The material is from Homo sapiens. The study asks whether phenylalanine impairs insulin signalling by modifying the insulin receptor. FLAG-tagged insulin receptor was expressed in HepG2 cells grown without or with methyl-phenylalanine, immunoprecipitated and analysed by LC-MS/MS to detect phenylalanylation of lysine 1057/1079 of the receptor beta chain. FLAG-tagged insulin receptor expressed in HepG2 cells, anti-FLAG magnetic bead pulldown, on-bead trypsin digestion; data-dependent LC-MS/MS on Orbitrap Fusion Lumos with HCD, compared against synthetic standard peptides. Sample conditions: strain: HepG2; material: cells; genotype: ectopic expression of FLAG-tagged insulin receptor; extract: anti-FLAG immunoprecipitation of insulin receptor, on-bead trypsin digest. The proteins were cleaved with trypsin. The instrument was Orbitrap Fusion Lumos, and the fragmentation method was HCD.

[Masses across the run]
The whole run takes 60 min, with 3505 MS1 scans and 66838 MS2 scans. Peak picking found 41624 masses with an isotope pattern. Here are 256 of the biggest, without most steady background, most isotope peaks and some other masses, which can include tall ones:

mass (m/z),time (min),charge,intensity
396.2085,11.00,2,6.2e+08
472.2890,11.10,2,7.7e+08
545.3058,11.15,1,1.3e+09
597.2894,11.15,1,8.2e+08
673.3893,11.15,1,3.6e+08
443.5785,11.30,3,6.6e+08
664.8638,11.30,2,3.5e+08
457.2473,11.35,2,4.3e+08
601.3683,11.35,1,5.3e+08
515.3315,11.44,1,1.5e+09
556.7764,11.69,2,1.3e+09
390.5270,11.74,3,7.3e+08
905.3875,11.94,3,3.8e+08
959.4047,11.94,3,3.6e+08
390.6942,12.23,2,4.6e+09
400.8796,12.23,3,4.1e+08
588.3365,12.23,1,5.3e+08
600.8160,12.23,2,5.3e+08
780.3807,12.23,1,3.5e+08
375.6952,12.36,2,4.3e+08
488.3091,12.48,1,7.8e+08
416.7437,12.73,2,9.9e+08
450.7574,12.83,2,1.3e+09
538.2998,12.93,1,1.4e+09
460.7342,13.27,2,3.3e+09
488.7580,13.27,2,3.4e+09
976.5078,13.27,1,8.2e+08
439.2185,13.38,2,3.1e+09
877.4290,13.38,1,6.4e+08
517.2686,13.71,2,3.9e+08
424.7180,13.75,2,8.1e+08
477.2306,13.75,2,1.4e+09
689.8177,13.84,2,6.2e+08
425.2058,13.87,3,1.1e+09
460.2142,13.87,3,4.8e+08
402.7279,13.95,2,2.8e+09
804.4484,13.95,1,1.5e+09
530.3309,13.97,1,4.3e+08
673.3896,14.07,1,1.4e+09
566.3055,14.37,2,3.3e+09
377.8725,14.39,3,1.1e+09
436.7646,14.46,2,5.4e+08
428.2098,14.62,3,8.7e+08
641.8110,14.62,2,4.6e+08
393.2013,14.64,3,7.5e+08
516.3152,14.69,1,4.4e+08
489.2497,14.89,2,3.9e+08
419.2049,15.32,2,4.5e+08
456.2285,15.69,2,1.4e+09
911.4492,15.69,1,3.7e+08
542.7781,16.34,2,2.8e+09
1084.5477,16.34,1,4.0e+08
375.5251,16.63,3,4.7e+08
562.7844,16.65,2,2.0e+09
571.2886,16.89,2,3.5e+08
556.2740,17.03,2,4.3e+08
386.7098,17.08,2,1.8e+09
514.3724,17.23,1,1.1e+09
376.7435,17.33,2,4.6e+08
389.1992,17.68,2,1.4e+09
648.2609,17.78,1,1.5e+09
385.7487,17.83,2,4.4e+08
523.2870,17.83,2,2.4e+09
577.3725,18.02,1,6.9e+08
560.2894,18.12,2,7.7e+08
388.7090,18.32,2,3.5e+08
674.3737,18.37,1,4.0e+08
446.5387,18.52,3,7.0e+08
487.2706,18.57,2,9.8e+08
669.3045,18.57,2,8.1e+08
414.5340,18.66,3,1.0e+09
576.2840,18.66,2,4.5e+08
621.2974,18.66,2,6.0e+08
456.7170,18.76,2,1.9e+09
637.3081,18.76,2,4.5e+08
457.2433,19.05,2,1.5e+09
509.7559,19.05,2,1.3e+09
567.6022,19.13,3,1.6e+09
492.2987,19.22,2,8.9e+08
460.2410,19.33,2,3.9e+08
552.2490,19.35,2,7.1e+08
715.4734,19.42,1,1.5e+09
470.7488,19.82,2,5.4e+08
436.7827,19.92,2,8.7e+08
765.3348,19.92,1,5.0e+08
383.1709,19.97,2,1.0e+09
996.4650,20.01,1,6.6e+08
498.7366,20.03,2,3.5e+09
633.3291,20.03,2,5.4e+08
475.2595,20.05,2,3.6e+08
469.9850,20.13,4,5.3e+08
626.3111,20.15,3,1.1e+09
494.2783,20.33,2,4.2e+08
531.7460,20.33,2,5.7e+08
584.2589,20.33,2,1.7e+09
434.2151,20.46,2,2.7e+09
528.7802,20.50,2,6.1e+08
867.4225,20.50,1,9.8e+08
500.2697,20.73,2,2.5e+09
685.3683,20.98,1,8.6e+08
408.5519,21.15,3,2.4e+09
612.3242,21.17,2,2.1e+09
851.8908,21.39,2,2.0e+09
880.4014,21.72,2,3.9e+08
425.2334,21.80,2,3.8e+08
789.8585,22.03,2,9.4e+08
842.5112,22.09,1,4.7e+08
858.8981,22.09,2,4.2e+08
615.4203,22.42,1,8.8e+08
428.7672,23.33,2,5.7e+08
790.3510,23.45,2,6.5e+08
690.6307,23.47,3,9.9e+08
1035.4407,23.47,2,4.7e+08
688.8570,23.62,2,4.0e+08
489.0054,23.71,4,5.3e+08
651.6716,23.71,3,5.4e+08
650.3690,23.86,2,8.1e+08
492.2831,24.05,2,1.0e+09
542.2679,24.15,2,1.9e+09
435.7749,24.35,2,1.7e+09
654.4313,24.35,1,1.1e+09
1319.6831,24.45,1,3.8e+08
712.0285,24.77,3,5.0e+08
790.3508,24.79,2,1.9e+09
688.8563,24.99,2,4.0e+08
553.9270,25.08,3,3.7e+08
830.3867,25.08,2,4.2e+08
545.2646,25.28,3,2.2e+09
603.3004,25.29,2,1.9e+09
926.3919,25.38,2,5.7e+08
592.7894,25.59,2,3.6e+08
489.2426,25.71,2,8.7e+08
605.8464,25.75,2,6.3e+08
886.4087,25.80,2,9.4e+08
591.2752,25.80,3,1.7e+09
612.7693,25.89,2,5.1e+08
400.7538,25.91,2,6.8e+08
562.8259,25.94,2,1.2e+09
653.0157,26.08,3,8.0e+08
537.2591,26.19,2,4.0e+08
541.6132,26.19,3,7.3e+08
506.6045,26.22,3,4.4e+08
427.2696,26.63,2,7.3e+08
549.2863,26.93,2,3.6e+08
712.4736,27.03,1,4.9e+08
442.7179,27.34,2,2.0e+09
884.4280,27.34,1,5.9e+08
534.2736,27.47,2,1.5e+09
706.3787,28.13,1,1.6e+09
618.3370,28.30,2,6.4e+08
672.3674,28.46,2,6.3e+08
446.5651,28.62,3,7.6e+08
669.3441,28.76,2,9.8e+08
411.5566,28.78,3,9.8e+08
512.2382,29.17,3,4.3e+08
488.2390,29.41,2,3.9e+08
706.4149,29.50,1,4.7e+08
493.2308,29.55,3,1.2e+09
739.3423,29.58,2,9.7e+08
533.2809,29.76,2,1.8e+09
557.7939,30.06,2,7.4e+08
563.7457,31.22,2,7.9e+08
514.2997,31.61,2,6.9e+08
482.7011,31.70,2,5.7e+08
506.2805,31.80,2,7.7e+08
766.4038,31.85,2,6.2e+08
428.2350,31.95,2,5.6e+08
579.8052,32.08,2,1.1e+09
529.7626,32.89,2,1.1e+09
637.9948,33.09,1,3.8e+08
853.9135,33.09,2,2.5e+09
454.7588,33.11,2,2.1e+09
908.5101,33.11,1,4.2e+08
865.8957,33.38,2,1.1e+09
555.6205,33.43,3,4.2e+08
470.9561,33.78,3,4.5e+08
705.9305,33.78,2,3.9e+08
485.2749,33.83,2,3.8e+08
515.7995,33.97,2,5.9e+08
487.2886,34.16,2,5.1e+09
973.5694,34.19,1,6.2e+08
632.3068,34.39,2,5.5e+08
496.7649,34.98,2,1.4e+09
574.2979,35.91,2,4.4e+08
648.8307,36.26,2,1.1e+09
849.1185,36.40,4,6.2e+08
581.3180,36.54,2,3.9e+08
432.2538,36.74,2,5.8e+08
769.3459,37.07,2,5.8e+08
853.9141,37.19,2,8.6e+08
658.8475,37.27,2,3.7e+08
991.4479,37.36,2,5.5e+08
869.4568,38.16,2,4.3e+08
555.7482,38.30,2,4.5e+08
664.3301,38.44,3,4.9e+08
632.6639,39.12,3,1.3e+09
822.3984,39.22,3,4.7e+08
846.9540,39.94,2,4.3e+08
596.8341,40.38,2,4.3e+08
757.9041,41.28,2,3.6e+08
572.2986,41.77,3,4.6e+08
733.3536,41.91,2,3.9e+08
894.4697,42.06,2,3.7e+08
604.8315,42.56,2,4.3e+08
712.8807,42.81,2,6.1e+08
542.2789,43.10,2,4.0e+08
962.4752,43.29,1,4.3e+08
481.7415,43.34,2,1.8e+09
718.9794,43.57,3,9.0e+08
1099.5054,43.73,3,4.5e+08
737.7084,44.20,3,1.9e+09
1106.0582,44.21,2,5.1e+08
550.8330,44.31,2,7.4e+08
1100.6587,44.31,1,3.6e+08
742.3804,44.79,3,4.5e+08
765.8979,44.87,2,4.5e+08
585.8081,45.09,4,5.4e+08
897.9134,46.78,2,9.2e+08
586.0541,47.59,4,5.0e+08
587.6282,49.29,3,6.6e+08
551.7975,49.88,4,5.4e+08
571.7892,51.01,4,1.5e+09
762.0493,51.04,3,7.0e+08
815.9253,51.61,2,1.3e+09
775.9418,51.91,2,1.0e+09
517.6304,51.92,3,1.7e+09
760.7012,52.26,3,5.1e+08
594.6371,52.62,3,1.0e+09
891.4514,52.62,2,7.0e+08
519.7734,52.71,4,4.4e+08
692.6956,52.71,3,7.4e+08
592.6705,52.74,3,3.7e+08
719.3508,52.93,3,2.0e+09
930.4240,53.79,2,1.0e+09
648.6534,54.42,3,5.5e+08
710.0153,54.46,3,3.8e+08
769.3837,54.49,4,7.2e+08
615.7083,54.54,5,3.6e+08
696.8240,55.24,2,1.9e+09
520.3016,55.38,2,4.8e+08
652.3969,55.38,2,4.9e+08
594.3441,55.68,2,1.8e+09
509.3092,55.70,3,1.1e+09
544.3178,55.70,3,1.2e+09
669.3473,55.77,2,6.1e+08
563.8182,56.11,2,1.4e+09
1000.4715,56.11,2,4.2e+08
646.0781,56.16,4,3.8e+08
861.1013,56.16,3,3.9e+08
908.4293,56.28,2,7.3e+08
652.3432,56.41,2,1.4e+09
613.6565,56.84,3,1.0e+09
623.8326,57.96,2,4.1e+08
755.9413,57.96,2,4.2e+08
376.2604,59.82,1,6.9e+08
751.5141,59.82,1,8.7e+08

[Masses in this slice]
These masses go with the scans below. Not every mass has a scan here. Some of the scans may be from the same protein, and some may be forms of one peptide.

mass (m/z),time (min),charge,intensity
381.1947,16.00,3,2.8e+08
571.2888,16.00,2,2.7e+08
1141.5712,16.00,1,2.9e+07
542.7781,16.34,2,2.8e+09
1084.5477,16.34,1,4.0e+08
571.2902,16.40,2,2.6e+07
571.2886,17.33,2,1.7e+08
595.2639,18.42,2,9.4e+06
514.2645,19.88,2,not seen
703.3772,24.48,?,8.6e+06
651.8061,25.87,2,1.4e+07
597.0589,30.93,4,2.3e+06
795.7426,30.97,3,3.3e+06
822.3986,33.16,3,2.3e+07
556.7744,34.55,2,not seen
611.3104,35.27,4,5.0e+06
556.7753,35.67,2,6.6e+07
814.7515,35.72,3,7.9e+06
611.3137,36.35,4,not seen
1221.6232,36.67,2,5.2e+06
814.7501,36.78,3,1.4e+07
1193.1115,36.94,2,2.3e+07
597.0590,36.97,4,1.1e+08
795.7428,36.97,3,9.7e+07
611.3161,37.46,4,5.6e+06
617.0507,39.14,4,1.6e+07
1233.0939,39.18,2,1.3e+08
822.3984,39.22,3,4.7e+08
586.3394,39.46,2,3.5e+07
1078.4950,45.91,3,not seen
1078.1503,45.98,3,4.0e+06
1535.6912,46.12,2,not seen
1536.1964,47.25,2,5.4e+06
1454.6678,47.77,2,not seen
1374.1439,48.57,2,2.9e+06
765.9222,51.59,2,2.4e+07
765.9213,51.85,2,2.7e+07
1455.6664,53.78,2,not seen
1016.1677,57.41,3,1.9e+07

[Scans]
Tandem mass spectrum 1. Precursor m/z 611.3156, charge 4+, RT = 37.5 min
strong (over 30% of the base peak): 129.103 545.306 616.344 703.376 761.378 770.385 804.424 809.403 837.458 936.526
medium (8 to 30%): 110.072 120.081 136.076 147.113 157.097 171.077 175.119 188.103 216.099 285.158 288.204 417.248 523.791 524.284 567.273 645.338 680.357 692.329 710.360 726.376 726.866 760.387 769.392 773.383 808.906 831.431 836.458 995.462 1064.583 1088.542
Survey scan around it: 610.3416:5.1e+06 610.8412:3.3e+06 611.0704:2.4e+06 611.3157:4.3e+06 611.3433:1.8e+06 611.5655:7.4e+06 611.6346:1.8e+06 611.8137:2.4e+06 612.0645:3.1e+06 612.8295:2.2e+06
Top candidate: [Carbamidomethyl]-VC[Carbamidomethyl]HLLEGEKTIDSVTSAQELR, probability 55%; alternatively VC[Carbamidomethyl]H[Carbamidomethyl]LLEGEKTIDSVTSAQELR, probability 30%
The doubt is over which residue is modified.
From: Insulin receptor (INSR, P06213)
Annotation (top candidate):
110.072,imm H
129.103,a1
157.097,b1
175.119,y1
288.204,y2
417.248,y3
545.306,y4
567.273,b4
616.344,y5
680.357,b5
703.376,y6
726.866,b12 2+
761.378,b13-H2O 2+
770.385,b13 2+
804.424,y7
808.906,y15-NH3 2+
809.403,b6
995.462,b8

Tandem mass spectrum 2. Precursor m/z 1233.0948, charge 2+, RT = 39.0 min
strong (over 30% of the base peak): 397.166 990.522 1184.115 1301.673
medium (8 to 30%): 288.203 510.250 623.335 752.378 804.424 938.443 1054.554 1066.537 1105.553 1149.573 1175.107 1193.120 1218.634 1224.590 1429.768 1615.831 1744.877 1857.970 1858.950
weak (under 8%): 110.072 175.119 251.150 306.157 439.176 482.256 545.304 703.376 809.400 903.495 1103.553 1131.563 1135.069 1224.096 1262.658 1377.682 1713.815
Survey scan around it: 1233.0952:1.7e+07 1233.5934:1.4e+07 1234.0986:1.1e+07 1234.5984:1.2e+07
Top candidate: VC[Carbamidomethyl]HLLEGEKT[Phospho]IDSVTSAQELR, probability 99%
From: Insulin receptor (INSR, P06213)
Annotation:
110.072,imm H
175.119,y1
251.150,int(HL)
288.203,y2
397.166,b3
482.256,a4
510.250,b4
545.304,y4
623.335,b5
703.376,y6
752.378,b6
804.424,y7
809.400,b7
903.495,y8
938.443,b8
990.522,y9
1054.554,y19-H3PO4 2+
1066.537,b9
1103.553,y19 2+
1105.553,y10
1149.573,b10-H3PO4
1184.115,precursor-H3PO4 2+
1218.634,y11
1224.096,precursor-H2O 2+
1224.590,precursor-NH3 2+
1262.658,b11-H3PO4
1301.673,y12-H3PO4
1377.682,b12-H3PO4
1429.768,y13-H3PO4
1615.831,y15-H3PO4
1713.815,y15
1744.877,y16-H3PO4
1857.970,y17-H3PO4

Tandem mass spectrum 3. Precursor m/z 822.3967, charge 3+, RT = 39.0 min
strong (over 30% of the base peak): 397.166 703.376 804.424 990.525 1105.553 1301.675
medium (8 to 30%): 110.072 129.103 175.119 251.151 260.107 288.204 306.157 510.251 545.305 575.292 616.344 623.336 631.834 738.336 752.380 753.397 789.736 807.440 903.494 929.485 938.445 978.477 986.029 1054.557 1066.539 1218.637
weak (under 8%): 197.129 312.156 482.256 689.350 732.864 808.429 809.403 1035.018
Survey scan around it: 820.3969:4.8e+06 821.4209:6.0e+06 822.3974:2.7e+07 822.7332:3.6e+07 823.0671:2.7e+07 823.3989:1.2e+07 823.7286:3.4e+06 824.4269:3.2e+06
The same neutral mass as scan 2, in a different charge state and at about the same time. Recurring here: that scan's y2, y4, y6, y7, y8, y9, y10 and y11.
Top candidate: VC[Carbamidomethyl]HLLEGEKT[Phospho]IDSVTSAQELR, probability 99%
From: Insulin receptor (INSR, P06213)
Annotation:
110.072,imm H
175.119,y1
251.151,int(HL)
260.107,b2
288.204,y2
397.166,b3
482.256,a4
510.251,b4
545.305,y4
575.292,b10-H3PO4 2+
616.344,y5
623.336,b5
631.834,b11-H3PO4 2+
689.350,b12-H3PO4 2+
703.376,y6
732.864,b13-H3PO4 2+
738.336,b12 2+
752.380,b6
789.736,precursor-H3PO4 3+
804.424,y7
809.403,b7
903.494,y8
929.485,y17-H3PO4 2+
938.445,b8
978.477,y17 2+
986.029,y18-H3PO4 2+
990.525,y9
1035.018,y18 2+
1054.557,y19-H3PO4 2+
1066.539,b9
1105.553,y10
1218.637,y11
1301.675,y12-H3PO4

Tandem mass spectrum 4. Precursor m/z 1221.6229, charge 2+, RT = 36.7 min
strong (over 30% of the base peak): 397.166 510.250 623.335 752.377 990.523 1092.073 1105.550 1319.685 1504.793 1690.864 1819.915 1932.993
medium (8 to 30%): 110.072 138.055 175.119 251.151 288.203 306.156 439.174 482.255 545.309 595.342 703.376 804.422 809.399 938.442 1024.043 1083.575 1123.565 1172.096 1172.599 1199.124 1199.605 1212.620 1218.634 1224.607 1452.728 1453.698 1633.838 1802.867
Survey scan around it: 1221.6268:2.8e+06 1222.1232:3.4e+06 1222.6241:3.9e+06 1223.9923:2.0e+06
Compared with scan 3, this peptide measures about 22.94 Da lighter. Shared peaks include that scan's y1, y2, y4, y6, y7, y9, y10 and y11.
Top candidate: VC[Carbamidomethyl]HLLEGEK[Carbamidomethyl]TIDSVTSAQELR, probability 90%
From: Insulin receptor (INSR, P06213)
Annotation:
110.072,imm H
175.119,y1
251.151,int(HL)
288.203,y2
397.166,b3
482.255,a4
510.250,b4
545.309,y4
595.342,a5
623.335,b5
703.376,y6
752.377,b6
804.422,y7
809.399,b7
938.442,b8
990.523,y9
1092.073,y19 2+
1105.550,y10
1123.565,b9
1172.096,y20 2+
1172.599,y20 2+ iso1
1212.620,precursor-H2O 2+
1218.634,y11
1224.607,b10
1319.685,y12
1452.728,b12
1504.793,y13
1633.838,y14
1690.864,y15
1802.867,y16-NH3
1819.915,y16
1932.993,y17

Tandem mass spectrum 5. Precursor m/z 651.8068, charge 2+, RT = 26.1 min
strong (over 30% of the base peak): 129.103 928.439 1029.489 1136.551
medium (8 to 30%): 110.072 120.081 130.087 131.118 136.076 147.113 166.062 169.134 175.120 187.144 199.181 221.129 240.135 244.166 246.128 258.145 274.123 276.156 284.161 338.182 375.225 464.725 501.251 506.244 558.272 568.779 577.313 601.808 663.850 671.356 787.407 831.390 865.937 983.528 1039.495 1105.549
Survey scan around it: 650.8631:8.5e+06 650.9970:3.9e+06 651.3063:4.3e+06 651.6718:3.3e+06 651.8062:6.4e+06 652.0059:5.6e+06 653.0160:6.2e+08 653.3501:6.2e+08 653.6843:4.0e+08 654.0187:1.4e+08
Top candidate: LC[Carbamidomethyl]TPC[Carbamidomethyl]LGPC[Carbamidomethyl]PK, probability 99%
From: Insulin receptor (INSR, P06213)
Annotation:
129.103,y1-H2O
130.087,y1-NH3
147.113,y1
244.166,y2
246.128,a2
274.123,b2
464.725,y8 2+
501.251,y4
506.244,y9-H2O 2+
558.272,y5
671.356,y6
831.390,y7
928.439,y8
1029.489,y9

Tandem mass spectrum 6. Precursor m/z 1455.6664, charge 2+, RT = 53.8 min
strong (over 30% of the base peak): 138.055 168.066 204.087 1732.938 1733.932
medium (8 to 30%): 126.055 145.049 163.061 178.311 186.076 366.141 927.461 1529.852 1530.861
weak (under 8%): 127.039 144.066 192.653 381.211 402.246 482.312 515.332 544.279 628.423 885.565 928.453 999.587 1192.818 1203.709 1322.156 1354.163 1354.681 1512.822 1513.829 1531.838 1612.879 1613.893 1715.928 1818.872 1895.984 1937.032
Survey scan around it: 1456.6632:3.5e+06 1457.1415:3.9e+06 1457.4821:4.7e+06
Top candidate: GC[Carbamidomethyl]TVIN[Glycan:HexNAc2Hex6]GSLIINIR selected as M+2, probability 90%
From: Insulin receptor (INSR, P06213)
Annotation:
138.055,oxonium HexNAc fragment
144.066,oxonium HexNAc fragment
168.066,oxonium HexNAc-2H2O
186.076,oxonium HexNAc-H2O
204.087,oxonium HexNAc
366.141,oxonium HexHexNAc
402.246,y3
515.332,y4
628.423,y5
885.565,y8
999.587,y9
1529.852,Y0
1530.861,Y0 iso1
1732.938,Y1
1733.932,Y1 iso1

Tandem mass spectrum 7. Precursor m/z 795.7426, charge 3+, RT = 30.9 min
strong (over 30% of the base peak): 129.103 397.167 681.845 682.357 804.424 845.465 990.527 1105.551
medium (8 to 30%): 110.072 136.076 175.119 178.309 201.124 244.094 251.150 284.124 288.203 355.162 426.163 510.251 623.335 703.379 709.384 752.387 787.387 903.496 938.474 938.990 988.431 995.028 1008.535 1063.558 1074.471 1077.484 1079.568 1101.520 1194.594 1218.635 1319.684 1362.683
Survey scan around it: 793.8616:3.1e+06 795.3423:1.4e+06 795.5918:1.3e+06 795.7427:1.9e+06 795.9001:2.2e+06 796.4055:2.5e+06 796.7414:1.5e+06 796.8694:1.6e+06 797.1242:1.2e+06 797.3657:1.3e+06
Relative to scan 4, the neutral mass is about 57.03 Da lighter. The peaks in common include scan 4's y1, y2, y6, y7, y9, y10, y11 and y12. Shifted by that mass, divided by the ion's charge: scan 4's y19 2+ to 1063.558.
Top candidate: VC[Carbamidomethyl]HLLEGEKTIDSVTSAQELR, probability 99%
From: Insulin receptor (INSR, P06213)
Annotation:
110.072,imm H
175.119,y1
201.124,int(VT)
251.150,int(HL)
288.203,y2
397.167,b3
510.251,b4
623.335,b5
703.379,y6
752.387,b6
787.387,y7-NH3
804.424,y7
903.496,y8
990.527,y9
995.028,y18 2+
1063.558,y19 2+
1105.551,y10
1218.635,y11
1319.684,y12

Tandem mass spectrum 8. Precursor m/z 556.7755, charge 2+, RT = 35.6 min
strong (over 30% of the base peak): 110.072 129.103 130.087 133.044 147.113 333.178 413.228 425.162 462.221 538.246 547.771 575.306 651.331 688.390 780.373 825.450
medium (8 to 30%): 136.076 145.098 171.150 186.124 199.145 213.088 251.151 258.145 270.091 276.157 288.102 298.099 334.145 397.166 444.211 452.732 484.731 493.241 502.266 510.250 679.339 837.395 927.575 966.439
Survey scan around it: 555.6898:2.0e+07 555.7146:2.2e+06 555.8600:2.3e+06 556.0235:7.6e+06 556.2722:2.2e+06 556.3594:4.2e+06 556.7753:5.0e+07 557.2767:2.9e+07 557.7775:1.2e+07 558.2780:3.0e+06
Top candidate: [Formyl]-VC[Carbamidomethyl]HLLEGEK, probability 90%
From: Insulin receptor (INSR, P06213)
Annotation:
110.072,imm H
129.103,y1-H2O
130.087,y1-NH3
133.044,imm C(cam)
147.113,y1
251.151,int(HL)
258.145,y2-H2O
270.091,b2-H2O
276.157,y2
288.102,b2
298.099,int(C[Carbamidomethyl]H)
333.178,y3
397.166,a3
413.228,y7 2+
425.162,b3
444.211,y4-H2O
462.221,y4
484.731,y8-NH3 2+
493.241,y8 2+
510.250,a4
538.246,b4
547.771,precursor-H2O 2+
575.306,y5
651.331,b5
688.390,y6
780.373,b6
825.450,y7
837.395,b7
966.439,b8

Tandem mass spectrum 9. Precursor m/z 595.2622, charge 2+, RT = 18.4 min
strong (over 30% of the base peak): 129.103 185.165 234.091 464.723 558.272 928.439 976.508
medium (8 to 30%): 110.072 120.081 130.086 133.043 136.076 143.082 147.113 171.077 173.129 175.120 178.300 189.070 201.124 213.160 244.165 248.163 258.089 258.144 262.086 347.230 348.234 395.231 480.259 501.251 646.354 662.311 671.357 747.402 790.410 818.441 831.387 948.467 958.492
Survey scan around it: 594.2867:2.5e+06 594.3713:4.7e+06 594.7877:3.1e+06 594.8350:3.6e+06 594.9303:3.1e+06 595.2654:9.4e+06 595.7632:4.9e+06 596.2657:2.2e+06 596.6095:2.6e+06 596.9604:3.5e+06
Against scan 5, this peptide measures about 113.09 Da lighter. The peaks in common include that scan's y1, y2, y4, y5, y6, y7, y8 and y8 2+.
Top candidate: C[Carbamidomethyl]TPC[Carbamidomethyl]LGPC[Carbamidomethyl]PK, probability 99%
From: Insulin receptor (INSR, P06213)
Annotation:
129.103,y1-H2O
130.086,y1-NH3
133.043,a1
147.113,y1
234.091,a2
244.165,y2
258.089,int(PC[Carbamidomethyl])
262.086,b2
464.723,y8 2+
501.251,y4
558.272,y5
671.357,y6
831.387,y7
928.439,y8

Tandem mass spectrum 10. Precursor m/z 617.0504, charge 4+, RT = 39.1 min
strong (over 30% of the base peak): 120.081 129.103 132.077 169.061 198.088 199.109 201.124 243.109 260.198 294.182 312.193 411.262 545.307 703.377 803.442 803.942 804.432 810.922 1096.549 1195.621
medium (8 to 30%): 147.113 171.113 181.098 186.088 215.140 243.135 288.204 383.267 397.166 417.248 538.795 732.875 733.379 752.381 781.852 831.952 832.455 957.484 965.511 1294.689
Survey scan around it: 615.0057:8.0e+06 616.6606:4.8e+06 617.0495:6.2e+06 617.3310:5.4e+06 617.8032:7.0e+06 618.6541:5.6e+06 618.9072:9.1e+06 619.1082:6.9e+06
Same neutral mass as scan 2, in a different charge state and at about the same time. The peaks in common include scan 2's b3, b6, y2, y4, y6 and y7.
Top candidate: VC[Carbamidomethyl]HLLEGEKT[Phospho]IDSVTSAQELR, probability 60%; alternatively VC[Carbamidomethyl]HLLEGEKTIDS[Phospho]VTSAQELR, probability 25%
The doubt is over which residue is modified.
From: Insulin receptor (INSR, P06213)
Annotation (top candidate):
288.204,y2
397.166,b3
417.248,y3
545.307,y4
703.377,y6
752.381,b6
781.852,b13 2+
804.432,y7

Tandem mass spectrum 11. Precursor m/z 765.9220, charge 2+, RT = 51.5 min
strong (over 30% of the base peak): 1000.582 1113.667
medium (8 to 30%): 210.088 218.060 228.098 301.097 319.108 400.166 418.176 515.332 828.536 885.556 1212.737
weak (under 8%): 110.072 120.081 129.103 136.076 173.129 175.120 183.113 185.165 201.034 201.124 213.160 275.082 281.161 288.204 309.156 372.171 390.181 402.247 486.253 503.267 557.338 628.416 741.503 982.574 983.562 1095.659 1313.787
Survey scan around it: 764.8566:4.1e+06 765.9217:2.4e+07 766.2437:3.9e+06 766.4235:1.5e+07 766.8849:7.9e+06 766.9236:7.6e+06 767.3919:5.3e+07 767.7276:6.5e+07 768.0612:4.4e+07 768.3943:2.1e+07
Top candidate: GC[Carbamidomethyl]TVIN[Deamidated]GSLIINIR, probability 99%
From: Insulin receptor (INSR, P06213)
Annotation:
173.129,int(TV-CO)
175.120,y1
183.113,int(TV-H2O)
185.165,int(VI-CO)
201.124,int(TV)
213.160,int(VI)
218.060,b2
288.204,y2
301.097,b3-H2O
319.108,b3
390.181,a4
400.166,b4-H2O
402.247,y3
418.176,b4
515.332,y4
557.338,y10 2+
628.416,y5
741.503,y6
828.536,y7
885.556,y8
982.574,y9-H2O
983.562,y9-NH3
1000.582,y9
1095.659,y10-H2O
1113.667,y10
1212.737,y11
1313.787,y12

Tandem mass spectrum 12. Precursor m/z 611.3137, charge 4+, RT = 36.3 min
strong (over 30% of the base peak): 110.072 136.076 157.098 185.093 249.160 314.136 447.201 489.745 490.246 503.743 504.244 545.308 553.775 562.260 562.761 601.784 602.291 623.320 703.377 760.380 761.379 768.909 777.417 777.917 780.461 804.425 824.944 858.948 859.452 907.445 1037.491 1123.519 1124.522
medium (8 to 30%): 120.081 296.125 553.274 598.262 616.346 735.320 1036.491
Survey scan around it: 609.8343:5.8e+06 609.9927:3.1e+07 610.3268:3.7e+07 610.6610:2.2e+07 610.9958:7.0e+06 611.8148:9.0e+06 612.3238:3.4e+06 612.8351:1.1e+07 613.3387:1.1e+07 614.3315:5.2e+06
Top candidate: VC[Carbamidomethyl]H[Carbamidomethyl]LLEGEKTIDSVTSAQELR, probability 10%; alternatively VC[Carbamidomethyl]HLLEGEKTID[Carbamidomethyl]SVTSAQELR, probability 5%; alternatively [Carbamidomethyl]-VC[Carbamidomethyl]HLLEGEKTIDSVTSAQELR, probability 5%; alternatively VC[Carbamidomethyl]HLLEGE[Carbamidomethyl]KTIDSVTSAQELR, probability 5%
The doubt is over which residue is modified.
From: Insulin receptor (INSR, P06213), if the peptide is right
Annotation (top candidate):
110.072,imm H
545.308,y4
553.274,y10 2+
553.775,b9-NH3 2+
616.346,y5
703.377,y6
761.379,b13-H2O 2+
804.425,y7

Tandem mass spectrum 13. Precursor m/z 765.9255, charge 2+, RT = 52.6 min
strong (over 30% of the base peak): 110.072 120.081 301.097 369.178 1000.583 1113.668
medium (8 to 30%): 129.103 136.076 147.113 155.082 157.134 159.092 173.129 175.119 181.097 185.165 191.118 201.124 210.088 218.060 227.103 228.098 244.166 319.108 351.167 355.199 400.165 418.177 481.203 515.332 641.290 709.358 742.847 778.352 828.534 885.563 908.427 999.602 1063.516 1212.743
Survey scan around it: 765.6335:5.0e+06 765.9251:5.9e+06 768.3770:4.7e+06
Same precursor as scan 11. The peaks in common include that scan's b4, y1, y4, y7, y8, y9, y10 and y11.
Top candidate: GC[Carbamidomethyl]TVIN[Deamidated]GSLIINIR, probability 99%
From: Insulin receptor (INSR, P06213)
Annotation:
173.129,int(TV-CO)
175.119,y1
201.124,int(TV)
218.060,b2
301.097,b3-H2O
319.108,b3
400.165,b4-H2O
418.177,b4
515.332,y4
828.534,y7
885.563,y8
1000.583,y9
1113.668,y10
1212.743,y11

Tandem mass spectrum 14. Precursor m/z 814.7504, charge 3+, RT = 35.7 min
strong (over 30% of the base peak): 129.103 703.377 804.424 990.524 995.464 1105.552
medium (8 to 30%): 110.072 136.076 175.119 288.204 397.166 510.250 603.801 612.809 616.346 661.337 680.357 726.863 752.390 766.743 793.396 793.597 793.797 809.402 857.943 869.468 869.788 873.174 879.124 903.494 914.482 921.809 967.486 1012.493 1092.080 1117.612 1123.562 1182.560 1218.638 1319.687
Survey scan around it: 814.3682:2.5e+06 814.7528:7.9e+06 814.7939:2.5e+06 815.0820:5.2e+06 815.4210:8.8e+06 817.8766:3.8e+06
Top candidate: VC[Carbamidomethyl]HLLEGE[Carbamidomethyl]KTIDSVTSAQELR, probability 45%; alternatively VC[Carbamidomethyl]HLLE[Carbamidomethyl]GEKTIDSVTSAQELR, probability 15%
The doubt is over which residue is modified.
From: Insulin receptor (INSR, P06213), if the peptide is right
Annotation (top candidate):
110.072,imm H
175.119,y1
288.204,y2
397.166,b3
510.250,b4
603.801,b10-H2O 2+
612.809,b10 2+
616.346,y5
703.377,y6
726.863,b12 2+
804.424,y7
809.402,b7
903.494,y8
990.524,y9
995.464,b8
1092.080,y19 2+
1105.552,y10
1123.562,b9
1218.638,y11
1319.687,y12

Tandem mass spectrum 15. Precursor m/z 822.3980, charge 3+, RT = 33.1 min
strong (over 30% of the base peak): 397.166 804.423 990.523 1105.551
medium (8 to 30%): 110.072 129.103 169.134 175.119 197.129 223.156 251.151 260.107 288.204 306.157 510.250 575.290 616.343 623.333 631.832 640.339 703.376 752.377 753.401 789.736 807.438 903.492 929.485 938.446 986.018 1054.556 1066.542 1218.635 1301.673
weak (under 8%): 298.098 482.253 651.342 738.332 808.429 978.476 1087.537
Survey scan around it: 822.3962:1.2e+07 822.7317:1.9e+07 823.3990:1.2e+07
The same neutral mass as scan 2, at another charge, but 6 min earlier. Recurring here: scan 2's y1, y2, y6, y7, y8, y9, y10 and y11.
Top candidate: VC[Carbamidomethyl]HLLEGEKT[Phospho]IDSVTSAQELR, probability 99%
From: Insulin receptor (INSR, P06213)
Annotation:
110.072,imm H
175.119,y1
223.156,int(HL-CO)
251.151,int(HL)
260.107,b2
288.204,y2
298.098,int(C[Carbamidomethyl]H)
397.166,b3
482.253,a4
510.250,b4
575.290,b10-H3PO4 2+
616.343,y5
623.333,b5
631.832,b11-H3PO4 2+
651.342,y12-H3PO4 2+
703.376,y6
738.332,b12 2+
752.377,b6
789.736,precursor-H3PO4 3+
804.423,y7
903.492,y8
929.485,y17-H3PO4 2+
938.446,b8
978.476,y17 2+
986.018,y18-H3PO4 2+
990.523,y9
1054.556,y19-H3PO4 2+
1066.542,b9
1087.537,y10-H2O
1105.551,y10
1218.635,y11
1301.673,y12-H3PO4

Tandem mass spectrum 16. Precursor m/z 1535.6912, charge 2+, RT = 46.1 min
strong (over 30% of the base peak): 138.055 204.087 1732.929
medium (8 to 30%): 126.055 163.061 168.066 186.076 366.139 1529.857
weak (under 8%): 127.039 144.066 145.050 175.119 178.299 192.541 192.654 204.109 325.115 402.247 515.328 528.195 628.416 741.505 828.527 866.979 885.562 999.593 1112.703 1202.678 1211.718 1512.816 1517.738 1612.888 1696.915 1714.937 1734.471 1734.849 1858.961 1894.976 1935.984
Top candidate: GC[Carbamidomethyl]TVIN[Glycan:HexNAc2Hex7]GSLIINIR, probability 90%
From: Insulin receptor (INSR, P06213)
Annotation:
138.055,oxonium HexNAc fragment
144.066,oxonium HexNAc fragment
168.066,oxonium HexNAc-2H2O
175.119,y1
186.076,oxonium HexNAc-H2O
204.087,oxonium HexNAc
366.139,oxonium HexHexNAc
402.247,y3
515.328,y4
528.195,oxonium Hex2HexNAc
628.416,y5
741.505,y6
828.527,y7
866.979,Y1 2+
885.562,y8
999.593,y9
1529.857,Y0
1732.929,Y1
1935.984,Y2

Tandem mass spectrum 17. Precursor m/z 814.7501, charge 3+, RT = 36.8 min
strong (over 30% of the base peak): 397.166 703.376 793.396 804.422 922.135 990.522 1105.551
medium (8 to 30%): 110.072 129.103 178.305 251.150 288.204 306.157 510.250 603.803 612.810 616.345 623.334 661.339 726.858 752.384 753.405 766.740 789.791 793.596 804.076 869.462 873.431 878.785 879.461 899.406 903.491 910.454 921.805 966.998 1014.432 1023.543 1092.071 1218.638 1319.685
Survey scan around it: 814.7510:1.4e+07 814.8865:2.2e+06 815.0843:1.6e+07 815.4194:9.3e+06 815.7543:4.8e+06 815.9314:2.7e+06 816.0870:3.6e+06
Top candidate: VC[Carbamidomethyl]HLLEGE[Carbamidomethyl]KTIDSVTSAQELR, probability 40%; alternatively VC[Carbamidomethyl]HLLEGEK[Carbamidomethyl]TIDSVTSAQELR, probability 30%; alternatively VC[Carbamidomethyl]HLLE[Carbamidomethyl]GEKTIDSVTSAQELR, probability 5%
The doubt is over which residue is modified.
From: Insulin receptor (INSR, P06213), if the peptide is right
Annotation (top candidate):
110.072,imm H
251.150,int(HL)
288.204,y2
397.166,b3
510.250,b4
603.803,b10-H2O 2+
612.810,b10 2+
616.345,y5
623.334,b5
703.376,y6
726.858,b12 2+
752.384,b6
804.422,y7
903.491,y8
910.454,y16 2+
966.998,y17 2+
990.522,y9
1023.543,y18 2+
1092.071,y19 2+
1105.551,y10
1218.638,y11
1319.685,y12

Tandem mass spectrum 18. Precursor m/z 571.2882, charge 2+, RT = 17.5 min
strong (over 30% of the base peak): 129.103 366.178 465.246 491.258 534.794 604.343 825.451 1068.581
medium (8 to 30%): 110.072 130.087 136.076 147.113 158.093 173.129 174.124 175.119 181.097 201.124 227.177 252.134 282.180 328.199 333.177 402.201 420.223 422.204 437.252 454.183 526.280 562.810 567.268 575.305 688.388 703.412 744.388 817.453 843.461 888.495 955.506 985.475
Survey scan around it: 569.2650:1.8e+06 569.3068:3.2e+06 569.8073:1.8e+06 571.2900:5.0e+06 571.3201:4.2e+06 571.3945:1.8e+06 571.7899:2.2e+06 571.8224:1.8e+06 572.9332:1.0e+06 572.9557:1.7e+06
Compared with scan 8, this peptide measures about 29.03 Da heavier. The peaks in common include scan 8's y1, y3, y5, y6 and y7. Shifted by that mass: that scan's b3 to 454.183, b4 to 567.268.
Top candidate: [Carbamidomethyl]-VC[Carbamidomethyl]HLLEGEK, probability 80%
From: Insulin receptor (INSR, P06213), if the peptide is right
Annotation:
110.072,imm H
129.103,a1
130.087,y1-NH3
147.113,y1
333.177,y3
454.183,b3
567.268,b4
575.305,y5
688.388,y6
825.451,y7
985.475,y8

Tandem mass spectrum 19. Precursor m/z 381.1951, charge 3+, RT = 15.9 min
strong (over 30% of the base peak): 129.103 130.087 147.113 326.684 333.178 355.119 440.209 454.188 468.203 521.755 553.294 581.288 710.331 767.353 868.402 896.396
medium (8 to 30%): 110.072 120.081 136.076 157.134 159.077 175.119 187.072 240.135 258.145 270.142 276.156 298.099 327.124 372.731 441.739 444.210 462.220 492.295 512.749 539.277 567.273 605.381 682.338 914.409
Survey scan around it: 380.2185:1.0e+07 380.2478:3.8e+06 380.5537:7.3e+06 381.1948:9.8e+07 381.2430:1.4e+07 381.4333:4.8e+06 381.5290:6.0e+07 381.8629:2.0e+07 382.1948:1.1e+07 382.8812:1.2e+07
Against scan 8, the neutral mass is about 29.03 Da heavier. Shared peaks include that scan's y1, y2, y3 and y4. Shifted by that mass: scan 8's b3 to 454.188, b4 to 567.273.
Top candidate: VC[Carbamidomethyl]H[Carbamidomethyl]LLEGEK, probability 90%
From: Insulin receptor (INSR, P06213)
Annotation:
110.072,imm H
129.103,y1-H2O
130.087,y1-NH3
147.113,y1
258.145,y2-H2O
276.156,y2
333.178,y3
441.739,y7 2+
444.210,y4-H2O
454.188,b3
462.220,y4
468.203,int(C[Carbamidomethyl]H[Carbamidomethyl]L)
512.749,y8-H2O 2+
521.755,y8 2+
539.277,a4
567.273,b4
581.288,int(C[Carbamidomethyl]H[Carbamidomethyl]LL)

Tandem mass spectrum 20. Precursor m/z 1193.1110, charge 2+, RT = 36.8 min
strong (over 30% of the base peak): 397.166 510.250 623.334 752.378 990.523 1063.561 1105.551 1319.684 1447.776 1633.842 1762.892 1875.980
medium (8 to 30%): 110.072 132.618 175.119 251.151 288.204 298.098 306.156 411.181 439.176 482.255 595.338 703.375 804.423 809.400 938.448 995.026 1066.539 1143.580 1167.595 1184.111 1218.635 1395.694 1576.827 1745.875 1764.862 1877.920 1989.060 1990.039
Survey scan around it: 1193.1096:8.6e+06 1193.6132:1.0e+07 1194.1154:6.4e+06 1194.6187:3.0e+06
Same neutral mass as scan 7, in a different charge state, but 6 min later. The peaks in common include that scan's y6, y7, y9, y10, y11, y12, y18 2+ and y19 2+.
Top candidate: VC[Carbamidomethyl]HLLEGEKTIDSVTSAQELR, probability 99%
From: Insulin receptor (INSR, P06213)
Annotation:
110.072,imm H
175.119,y1
251.151,int(HL)
288.204,y2
298.098,int(C[Carbamidomethyl]H)
397.166,b3
411.181,int(C[Carbamidomethyl]HL)
482.255,a4
510.250,b4
595.338,a5
623.334,b5
703.375,y6
752.378,b6
804.423,y7
809.400,b7
938.448,b8
990.523,y9
995.026,y18 2+
1063.561,y19 2+
1066.539,b9
1105.551,y10
1143.580,y20 2+
1167.595,b10
1184.111,precursor-H2O 2+
1218.635,y11
1319.684,y12
1395.694,b12
1447.776,y13
1576.827,y14
1633.842,y15
1762.892,y16
1875.980,y17
1989.060,y18

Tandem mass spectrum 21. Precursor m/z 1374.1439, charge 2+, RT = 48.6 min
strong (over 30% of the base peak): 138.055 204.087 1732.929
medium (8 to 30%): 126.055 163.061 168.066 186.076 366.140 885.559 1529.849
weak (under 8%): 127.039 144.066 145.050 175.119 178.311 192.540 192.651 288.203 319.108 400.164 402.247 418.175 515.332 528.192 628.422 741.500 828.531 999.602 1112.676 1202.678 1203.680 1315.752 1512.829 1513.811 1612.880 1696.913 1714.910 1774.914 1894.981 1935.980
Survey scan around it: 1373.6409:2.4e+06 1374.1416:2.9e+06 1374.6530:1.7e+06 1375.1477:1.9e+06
Top candidate: GC[Carbamidomethyl]TVIN[Glycan:HexNAc2Hex5]GSLIINIR selected as M+1, probability 90%
From: Insulin receptor (INSR, P06213)
Annotation:
138.055,oxonium HexNAc fragment
144.066,oxonium HexNAc fragment
168.066,oxonium HexNAc-2H2O
175.119,y1
186.076,oxonium HexNAc-H2O
204.087,oxonium HexNAc
288.203,y2
319.108,b3
366.140,oxonium HexHexNAc
400.164,b4-H2O
402.247,y3
418.175,b4
515.332,y4
528.192,oxonium Hex2HexNAc
628.422,y5
741.500,y6
828.531,y7
885.559,y8
999.602,y9
1112.676,y10
1529.849,Y0
1732.929,Y1

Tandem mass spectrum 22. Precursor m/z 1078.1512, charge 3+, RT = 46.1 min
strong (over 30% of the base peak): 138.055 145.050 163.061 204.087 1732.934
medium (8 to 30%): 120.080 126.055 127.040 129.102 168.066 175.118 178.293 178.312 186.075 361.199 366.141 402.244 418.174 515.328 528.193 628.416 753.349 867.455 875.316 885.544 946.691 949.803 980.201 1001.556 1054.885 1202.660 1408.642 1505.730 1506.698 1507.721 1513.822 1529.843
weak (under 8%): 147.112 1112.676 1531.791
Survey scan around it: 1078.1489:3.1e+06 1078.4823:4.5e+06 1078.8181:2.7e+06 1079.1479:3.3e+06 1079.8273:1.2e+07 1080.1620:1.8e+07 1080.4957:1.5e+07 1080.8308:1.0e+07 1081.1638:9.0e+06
Top candidate: GC[Carbamidomethyl]TVIN[Glycan:HexNAc2Hex8]GSLIINIR, probability 90%
From: Insulin receptor (INSR, P06213)
Annotation:
138.055,oxonium HexNAc fragment
168.066,oxonium HexNAc-2H2O
175.118,y1
186.075,oxonium HexNAc-H2O
204.087,oxonium HexNAc
366.141,oxonium HexHexNAc
402.244,y3
418.174,b4
515.328,y4
528.193,oxonium Hex2HexNAc
628.416,y5
885.544,y8
1112.676,y10
1529.843,Y0
1732.934,Y1

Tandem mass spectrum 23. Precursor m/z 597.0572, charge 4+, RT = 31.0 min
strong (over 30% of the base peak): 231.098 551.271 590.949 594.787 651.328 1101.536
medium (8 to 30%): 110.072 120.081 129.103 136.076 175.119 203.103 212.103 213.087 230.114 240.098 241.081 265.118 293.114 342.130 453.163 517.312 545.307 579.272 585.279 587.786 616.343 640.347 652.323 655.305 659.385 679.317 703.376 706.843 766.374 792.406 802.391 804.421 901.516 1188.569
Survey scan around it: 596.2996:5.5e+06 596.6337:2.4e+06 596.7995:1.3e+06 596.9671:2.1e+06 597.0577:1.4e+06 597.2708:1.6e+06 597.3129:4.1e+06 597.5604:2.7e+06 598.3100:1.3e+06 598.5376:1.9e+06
The same neutral mass as scan 7, at another charge and at about the same time. Recurring here: scan 7's y1, y6 and y7.
Top candidate: VC[Carbamidomethyl]HLLEGEKTIDSVTSAQELR, probability 90%
From: Insulin receptor (INSR, P06213)
Annotation:
110.072,imm H
175.119,y1
545.307,y4
616.343,y5
703.376,y6
804.421,y7

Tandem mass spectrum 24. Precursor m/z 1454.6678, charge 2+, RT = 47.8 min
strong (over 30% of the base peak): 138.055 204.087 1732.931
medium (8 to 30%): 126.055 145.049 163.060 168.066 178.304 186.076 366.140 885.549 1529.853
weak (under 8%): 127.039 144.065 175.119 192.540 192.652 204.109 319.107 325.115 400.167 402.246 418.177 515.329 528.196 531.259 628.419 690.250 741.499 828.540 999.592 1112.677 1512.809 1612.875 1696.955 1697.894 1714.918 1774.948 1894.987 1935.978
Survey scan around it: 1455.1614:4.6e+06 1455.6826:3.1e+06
Top candidate: GC[Carbamidomethyl]TVIN[Glycan:HexNAc2Hex6]GSLIINIR, probability 90%
From: Insulin receptor (INSR, P06213)
Annotation:
138.055,oxonium HexNAc fragment
144.065,oxonium HexNAc fragment
168.066,oxonium HexNAc-2H2O
175.119,y1
186.076,oxonium HexNAc-H2O
204.087,oxonium HexNAc
319.107,b3
366.140,oxonium HexHexNAc
400.167,b4-H2O
402.246,y3
418.177,b4
515.329,y4
528.196,oxonium Hex2HexNAc
531.259,b5
628.419,y5
741.499,y6
828.540,y7
885.549,y8
999.592,y9
1112.677,y10
1529.853,Y0
1732.931,Y1
1935.978,Y2

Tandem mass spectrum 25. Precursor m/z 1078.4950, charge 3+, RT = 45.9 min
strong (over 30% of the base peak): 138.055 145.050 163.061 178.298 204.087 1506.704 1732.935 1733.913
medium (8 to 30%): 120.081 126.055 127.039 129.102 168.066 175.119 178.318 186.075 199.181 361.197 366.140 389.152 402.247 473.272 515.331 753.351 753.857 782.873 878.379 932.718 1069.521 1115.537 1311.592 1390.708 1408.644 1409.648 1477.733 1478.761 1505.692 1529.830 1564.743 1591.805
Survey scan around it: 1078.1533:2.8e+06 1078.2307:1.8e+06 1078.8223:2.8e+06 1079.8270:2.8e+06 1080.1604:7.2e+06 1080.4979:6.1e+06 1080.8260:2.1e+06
Top candidate: GC[Carbamidomethyl]TVINGSLIINIR with an N-glycan of about 1703 Da, composition not settled, taking the precursor as the M+1 isotope peak, probability 90%
From: Insulin receptor (INSR, P06213)
Annotation:
138.055,oxonium HexNAc fragment
168.066,oxonium HexNAc-2H2O
175.119,y1
186.075,oxonium HexNAc-H2O
204.087,oxonium HexNAc
366.140,oxonium HexHexNAc
402.247,y3
515.331,y4
1529.830,Y0
1732.935,Y1

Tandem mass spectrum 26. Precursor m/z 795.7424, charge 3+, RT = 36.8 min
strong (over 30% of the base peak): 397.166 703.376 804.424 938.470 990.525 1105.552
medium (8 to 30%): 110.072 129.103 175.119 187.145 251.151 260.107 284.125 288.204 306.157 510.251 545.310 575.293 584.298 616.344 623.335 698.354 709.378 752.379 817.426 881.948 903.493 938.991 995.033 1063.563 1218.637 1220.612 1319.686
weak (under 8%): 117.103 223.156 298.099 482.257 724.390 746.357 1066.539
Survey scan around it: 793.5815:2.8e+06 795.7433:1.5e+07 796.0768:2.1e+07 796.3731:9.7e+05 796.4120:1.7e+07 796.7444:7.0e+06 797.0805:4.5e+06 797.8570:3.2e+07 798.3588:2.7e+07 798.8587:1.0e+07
Same precursor as scan 7, but 6 min later. Recurring here: that scan's y7, y8, y9, y10, y11, y12, y18 2+ and y19 2+.
Top candidate: VC[Carbamidomethyl]HLLEGEKTIDSVTSAQELR, probability 99%
From: Insulin receptor (INSR, P06213)
Annotation:
110.072,imm H
175.119,y1
223.156,int(HL-CO)
251.151,int(HL)
260.107,b2
288.204,y2
298.099,int(C[Carbamidomethyl]H)
397.166,b3
482.257,a4
510.251,b4
545.310,y4
575.293,b10-H2O 2+
584.298,b10 2+
616.344,y5
623.335,b5
698.354,b12 2+
703.376,y6
709.378,y19 3+
724.390,y13 2+
752.379,b6
804.424,y7
817.426,y15 2+
881.948,y16 2+
903.493,y8
990.525,y9
995.033,y18 2+
1063.563,y19 2+
1066.539,b9
1105.552,y10
1218.637,y11
1319.686,y12

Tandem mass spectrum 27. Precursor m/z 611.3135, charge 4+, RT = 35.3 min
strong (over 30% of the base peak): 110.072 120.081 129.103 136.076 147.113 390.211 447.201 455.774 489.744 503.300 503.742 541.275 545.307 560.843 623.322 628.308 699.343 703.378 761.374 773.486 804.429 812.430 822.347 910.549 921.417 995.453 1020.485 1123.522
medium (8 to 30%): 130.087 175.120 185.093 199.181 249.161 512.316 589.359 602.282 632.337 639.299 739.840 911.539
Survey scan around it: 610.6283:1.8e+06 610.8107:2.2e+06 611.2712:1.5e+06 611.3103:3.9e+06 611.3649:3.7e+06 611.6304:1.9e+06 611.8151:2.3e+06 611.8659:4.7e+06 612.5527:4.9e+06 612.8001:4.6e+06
Top candidate: VC[Carbamidomethyl]H[Carbamidomethyl]LLEGEKTIDSVTSAQELR, probability 10%; alternatively VC[Carbamidomethyl]HLLEGE[Carbamidomethyl]KTIDSVTSAQELR, probability 5%; alternatively VC[Carbamidomethyl]HLLE[Carbamidomethyl]GEKTIDSVTSAQELR, probability 5%; alternatively VC[Carbamidomethyl]HLLEGEKTID[Carbamidomethyl]SVTSAQELR, probability 5%
The doubt is over which residue is modified.
From: Insulin receptor (INSR, P06213), if the peptide is right
Annotation (top candidate):
110.072,imm H
175.120,y1
545.307,y4
703.378,y6
761.374,b13-H2O 2+
804.429,y7

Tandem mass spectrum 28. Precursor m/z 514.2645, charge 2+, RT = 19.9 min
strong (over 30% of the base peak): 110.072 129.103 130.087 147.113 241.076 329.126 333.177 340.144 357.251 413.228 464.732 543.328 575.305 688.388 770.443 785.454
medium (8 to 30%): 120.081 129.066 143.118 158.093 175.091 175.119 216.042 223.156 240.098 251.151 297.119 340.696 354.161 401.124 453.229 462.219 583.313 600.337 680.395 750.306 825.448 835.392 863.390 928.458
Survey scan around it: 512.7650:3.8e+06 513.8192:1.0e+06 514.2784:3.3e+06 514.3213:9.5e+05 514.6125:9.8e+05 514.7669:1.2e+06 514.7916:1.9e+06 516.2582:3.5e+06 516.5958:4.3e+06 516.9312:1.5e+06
Against scan 19, this peptide measures about 114.05 Da lighter. Recurring here: that scan's y1, y3 and y4. Shifted by that mass, divided by the ion's charge: scan 19's b3 to 340.144, b4 to 453.229, y8 2+ to 464.732.
Top candidate: VCHLLEGEK, probability 99%
From: Insulin receptor (INSR, P06213)
Annotation:
110.072,imm H
129.103,y1-H2O
130.087,y1-NH3
147.113,y1
175.091,a2
223.156,int(HL-CO)
241.076,int(CH)
251.151,int(HL)
333.177,y3
340.144,b3
354.161,int(CHL)
413.228,y7 2+
453.229,b4
462.219,y4
464.732,y8 2+
575.305,y5
688.388,y6
825.448,y7
928.458,y8

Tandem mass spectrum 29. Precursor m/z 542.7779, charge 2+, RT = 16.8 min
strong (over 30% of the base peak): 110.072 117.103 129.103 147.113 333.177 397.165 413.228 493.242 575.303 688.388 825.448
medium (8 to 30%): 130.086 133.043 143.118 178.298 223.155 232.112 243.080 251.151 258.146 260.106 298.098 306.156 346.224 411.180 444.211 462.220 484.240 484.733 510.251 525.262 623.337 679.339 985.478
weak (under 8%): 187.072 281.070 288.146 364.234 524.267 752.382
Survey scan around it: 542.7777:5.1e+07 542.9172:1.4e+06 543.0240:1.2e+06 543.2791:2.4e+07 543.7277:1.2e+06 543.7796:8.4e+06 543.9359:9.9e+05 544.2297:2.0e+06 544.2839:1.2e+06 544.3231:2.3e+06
Relative to scan 19, this peptide measures about 57.02 Da lighter. The peaks in common include scan 19's y1, y3 and y4. Moved by the same mass, divided by the ion's charge: scan 19's b3 to 397.165, b4 to 510.251, y7 2+ to 413.228, y8 2+ to 493.242.
Top candidate: VC[Carbamidomethyl]HLLEGEK, probability 99%
From: Insulin receptor (INSR, P06213)
Annotation:
110.072,imm H
129.103,y1-H2O
130.086,y1-NH3
133.043,imm C(cam)
147.113,y1
187.072,int(EG)
223.155,int(HL-CO)
232.112,a2
251.151,int(HL)
258.146,y2-H2O
260.106,b2
298.098,int(C[Carbamidomethyl]H)
333.177,y3
364.234,int(HLL)
397.165,b3
411.180,int(C[Carbamidomethyl]HL)
413.228,y7 2+
444.211,y4-H2O
462.220,y4
484.240,y8-H2O 2+
484.733,y8-NH3 2+
493.242,y8 2+
510.251,b4
524.267,int(C[Carbamidomethyl]HLL)
575.303,y5
623.337,b5
688.388,y6
752.382,b6
825.448,y7
985.478,y8

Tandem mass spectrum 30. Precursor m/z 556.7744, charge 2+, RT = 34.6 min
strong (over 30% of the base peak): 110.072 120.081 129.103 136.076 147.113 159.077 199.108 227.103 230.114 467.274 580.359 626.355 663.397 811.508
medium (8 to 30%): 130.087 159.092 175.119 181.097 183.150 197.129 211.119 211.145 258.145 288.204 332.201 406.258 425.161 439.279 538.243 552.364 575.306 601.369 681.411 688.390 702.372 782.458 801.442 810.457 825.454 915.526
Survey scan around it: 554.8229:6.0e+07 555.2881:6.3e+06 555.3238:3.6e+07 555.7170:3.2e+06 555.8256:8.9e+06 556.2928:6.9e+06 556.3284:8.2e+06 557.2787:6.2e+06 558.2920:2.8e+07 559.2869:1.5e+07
The same precursor as scan 8. Shared peaks include scan 8's b3, b4, y1, y5, y6 and y7.
Top candidate: [Formyl]-VC[Carbamidomethyl]HLLEGEK, probability 85%
From: Insulin receptor (INSR, P06213)
Annotation:
110.072,imm H
129.103,y1-H2O
130.087,y1-NH3
147.113,y1
258.145,y2-H2O
425.161,b3
538.243,b4
575.306,y5
688.390,y6
825.454,y7

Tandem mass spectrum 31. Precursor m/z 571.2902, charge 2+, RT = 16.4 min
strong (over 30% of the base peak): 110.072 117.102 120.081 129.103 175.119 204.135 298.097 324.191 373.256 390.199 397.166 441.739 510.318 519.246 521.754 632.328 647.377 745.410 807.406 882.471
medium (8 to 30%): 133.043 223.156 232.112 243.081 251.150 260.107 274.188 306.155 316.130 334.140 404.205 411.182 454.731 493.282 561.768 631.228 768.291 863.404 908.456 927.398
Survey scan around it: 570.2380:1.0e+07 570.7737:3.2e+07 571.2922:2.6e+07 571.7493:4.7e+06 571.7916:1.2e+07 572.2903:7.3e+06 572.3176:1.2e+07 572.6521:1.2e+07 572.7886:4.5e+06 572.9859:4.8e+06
Relative to scan 29, the neutral mass is about 57.02 Da heavier. Shared peaks include scan 29's b2 and b3. Shifted by that mass: that scan's y3 to 390.199, y4 to 519.246, y5 to 632.328, y6 to 745.410, y7 to 882.471.
Top candidate: VC[Carbamidomethyl]HLLEGE[Carbamidomethyl]K, probability 55%; alternatively VC[Carbamidomethyl]HLLEGEK[Carbamidomethyl], probability 15%
The doubt is over which residue is modified.
From: Insulin receptor (INSR, P06213), if the peptide is right
Annotation (top candidate):
110.072,imm H
129.103,y1-H2O
133.043,imm C(cam)
223.156,int(HL-CO)
232.112,a2
251.150,int(HL)
260.107,b2
298.097,int(C[Carbamidomethyl]H)
390.199,y3
397.166,b3
411.182,int(C[Carbamidomethyl]HL)
441.739,y7 2+
493.282,int(HLLE)
519.246,y4
521.754,y8 2+
632.328,y5
745.410,y6
882.471,y7

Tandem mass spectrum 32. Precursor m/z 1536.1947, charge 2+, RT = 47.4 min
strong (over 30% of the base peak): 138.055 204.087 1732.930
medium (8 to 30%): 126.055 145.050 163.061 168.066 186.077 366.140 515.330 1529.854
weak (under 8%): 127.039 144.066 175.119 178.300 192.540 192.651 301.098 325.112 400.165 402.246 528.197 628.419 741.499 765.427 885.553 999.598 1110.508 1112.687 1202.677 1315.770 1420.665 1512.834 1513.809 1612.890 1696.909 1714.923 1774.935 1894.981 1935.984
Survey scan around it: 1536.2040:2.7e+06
Top candidate: GC[Carbamidomethyl]TVIN[Glycan:HexNAc2Hex7]GSLIINIR selected as M+1, probability 90%
From: Insulin receptor (INSR, P06213)
Annotation:
138.055,oxonium HexNAc fragment
144.066,oxonium HexNAc fragment
168.066,oxonium HexNAc-2H2O
175.119,y1
186.077,oxonium HexNAc-H2O
204.087,oxonium HexNAc
301.098,b3-H2O
366.140,oxonium HexHexNAc
400.165,b4-H2O
402.246,y3
515.330,y4
528.197,oxonium Hex2HexNAc
628.419,y5
741.499,y6
765.427,Y0 2+
885.553,y8
999.598,y9
1112.687,y10
1529.854,Y0
1732.930,Y1

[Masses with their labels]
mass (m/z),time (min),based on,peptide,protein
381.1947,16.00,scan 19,VC[Carbamidomethyl]H[Carbamidomethyl]LLEGEK,INSR
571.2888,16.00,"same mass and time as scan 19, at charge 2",VC[Carbamidomethyl]H[Carbamidomethyl]LLEGEK,INSR
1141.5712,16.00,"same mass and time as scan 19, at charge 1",VC[Carbamidomethyl]H[Carbamidomethyl]LLEGEK,INSR
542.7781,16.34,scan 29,VC[Carbamidomethyl]HLLEGEK,INSR
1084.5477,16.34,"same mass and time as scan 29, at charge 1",VC[Carbamidomethyl]HLLEGEK,INSR
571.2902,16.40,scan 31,VC[Carbamidomethyl]HLLEGE[Carbamidomethyl]K (uncertain),"INSR, if the peptide is right"
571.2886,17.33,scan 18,[Carbamidomethyl]-VC[Carbamidomethyl]HLLEGEK (uncertain),"INSR, if the peptide is right"
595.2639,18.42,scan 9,C[Carbamidomethyl]TPC[Carbamidomethyl]LGPC[Carbamidomethyl]PK,INSR
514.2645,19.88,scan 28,VCHLLEGEK,INSR
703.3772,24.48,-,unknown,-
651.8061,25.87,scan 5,LC[Carbamidomethyl]TPC[Carbamidomethyl]LGPC[Carbamidomethyl]PK,INSR
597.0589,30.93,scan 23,VC[Carbamidomethyl]HLLEGEKTIDSVTSAQELR,INSR
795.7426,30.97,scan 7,VC[Carbamidomethyl]HLLEGEKTIDSVTSAQELR,INSR
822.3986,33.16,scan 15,VC[Carbamidomethyl]HLLEGEKT[Phospho]IDSVTSAQELR,INSR
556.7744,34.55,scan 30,[Formyl]-VC[Carbamidomethyl]HLLEGEK,INSR
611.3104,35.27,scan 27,VC[Carbamidomethyl]H[Carbamidomethyl]LLEGEKTIDSVTSAQELR (only a guess),"INSR, if the peptide is right"
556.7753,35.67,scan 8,[Formyl]-VC[Carbamidomethyl]HLLEGEK,INSR
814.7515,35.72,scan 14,VC[Carbamidomethyl]HLLEGE[Carbamidomethyl]KTIDSVTSAQELR (only a guess),"INSR, if the peptide is right"
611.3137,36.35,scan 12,VC[Carbamidomethyl]H[Carbamidomethyl]LLEGEKTIDSVTSAQELR (only a guess),"INSR, if the peptide is right"
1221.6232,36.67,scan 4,VC[Carbamidomethyl]HLLEGEK[Carbamidomethyl]TIDSVTSAQELR,INSR
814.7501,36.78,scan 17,VC[Carbamidomethyl]HLLEGE[Carbamidomethyl]KTIDSVTSAQELR (only a guess),"INSR, if the peptide is right"
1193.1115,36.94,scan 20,VC[Carbamidomethyl]HLLEGEKTIDSVTSAQELR,INSR
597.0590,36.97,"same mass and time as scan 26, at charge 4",VC[Carbamidomethyl]HLLEGEKTIDSVTSAQELR,INSR
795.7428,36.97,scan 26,VC[Carbamidomethyl]HLLEGEKTIDSVTSAQELR,INSR
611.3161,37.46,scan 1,[Carbamidomethyl]-VC[Carbamidomethyl]HLLEGEKTIDSVTSAQELR (site uncertain),INSR
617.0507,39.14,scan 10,VC[Carbamidomethyl]HLLEGEKT[Phospho]IDSVTSAQELR (site uncertain),INSR
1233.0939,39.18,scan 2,VC[Carbamidomethyl]HLLEGEKT[Phospho]IDSVTSAQELR,INSR
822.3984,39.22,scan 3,VC[Carbamidomethyl]HLLEGEKT[Phospho]IDSVTSAQELR,INSR
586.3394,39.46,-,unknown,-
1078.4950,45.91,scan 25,"GC[Carbamidomethyl]TVINGSLIINIR carrying about 1703 Da of N-glycan of unsettled composition, taking the precursor as the M+1 isotope peak",INSR
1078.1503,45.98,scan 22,GC[Carbamidomethyl]TVIN[Glycan:HexNAc2Hex8]GSLIINIR,INSR
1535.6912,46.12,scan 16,GC[Carbamidomethyl]TVIN[Glycan:HexNAc2Hex7]GSLIINIR,INSR
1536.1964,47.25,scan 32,GC[Carbamidomethyl]TVIN[Glycan:HexNAc2Hex7]GSLIINIR selected as M+1,INSR
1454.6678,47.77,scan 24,GC[Carbamidomethyl]TVIN[Glycan:HexNAc2Hex6]GSLIINIR,INSR
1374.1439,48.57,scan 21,GC[Carbamidomethyl]TVIN[Glycan:HexNAc2Hex5]GSLIINIR selected as M+1,INSR
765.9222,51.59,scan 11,GC[Carbamidomethyl]TVIN[Deamidated]GSLIINIR,INSR
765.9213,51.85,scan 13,GC[Carbamidomethyl]TVIN[Deamidated]GSLIINIR,INSR
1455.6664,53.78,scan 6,GC[Carbamidomethyl]TVIN[Glycan:HexNAc2Hex6]GSLIINIR selected as M+2,INSR
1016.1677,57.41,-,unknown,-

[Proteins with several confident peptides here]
- Scans 1, 2, 3, 4, 5, 6, 7, 8, 9, 10, 11, 13, 15, 16, 19, 20, 21, 22, 23, 24, 25, 26, 28, 29, 30 and 32: 5 peptides of Insulin receptor (INSR, P06213). These scans cover residues 327-372 of its 1382 residues. Scans 12, 14, 17, 18, 27 and 31 may belong here too.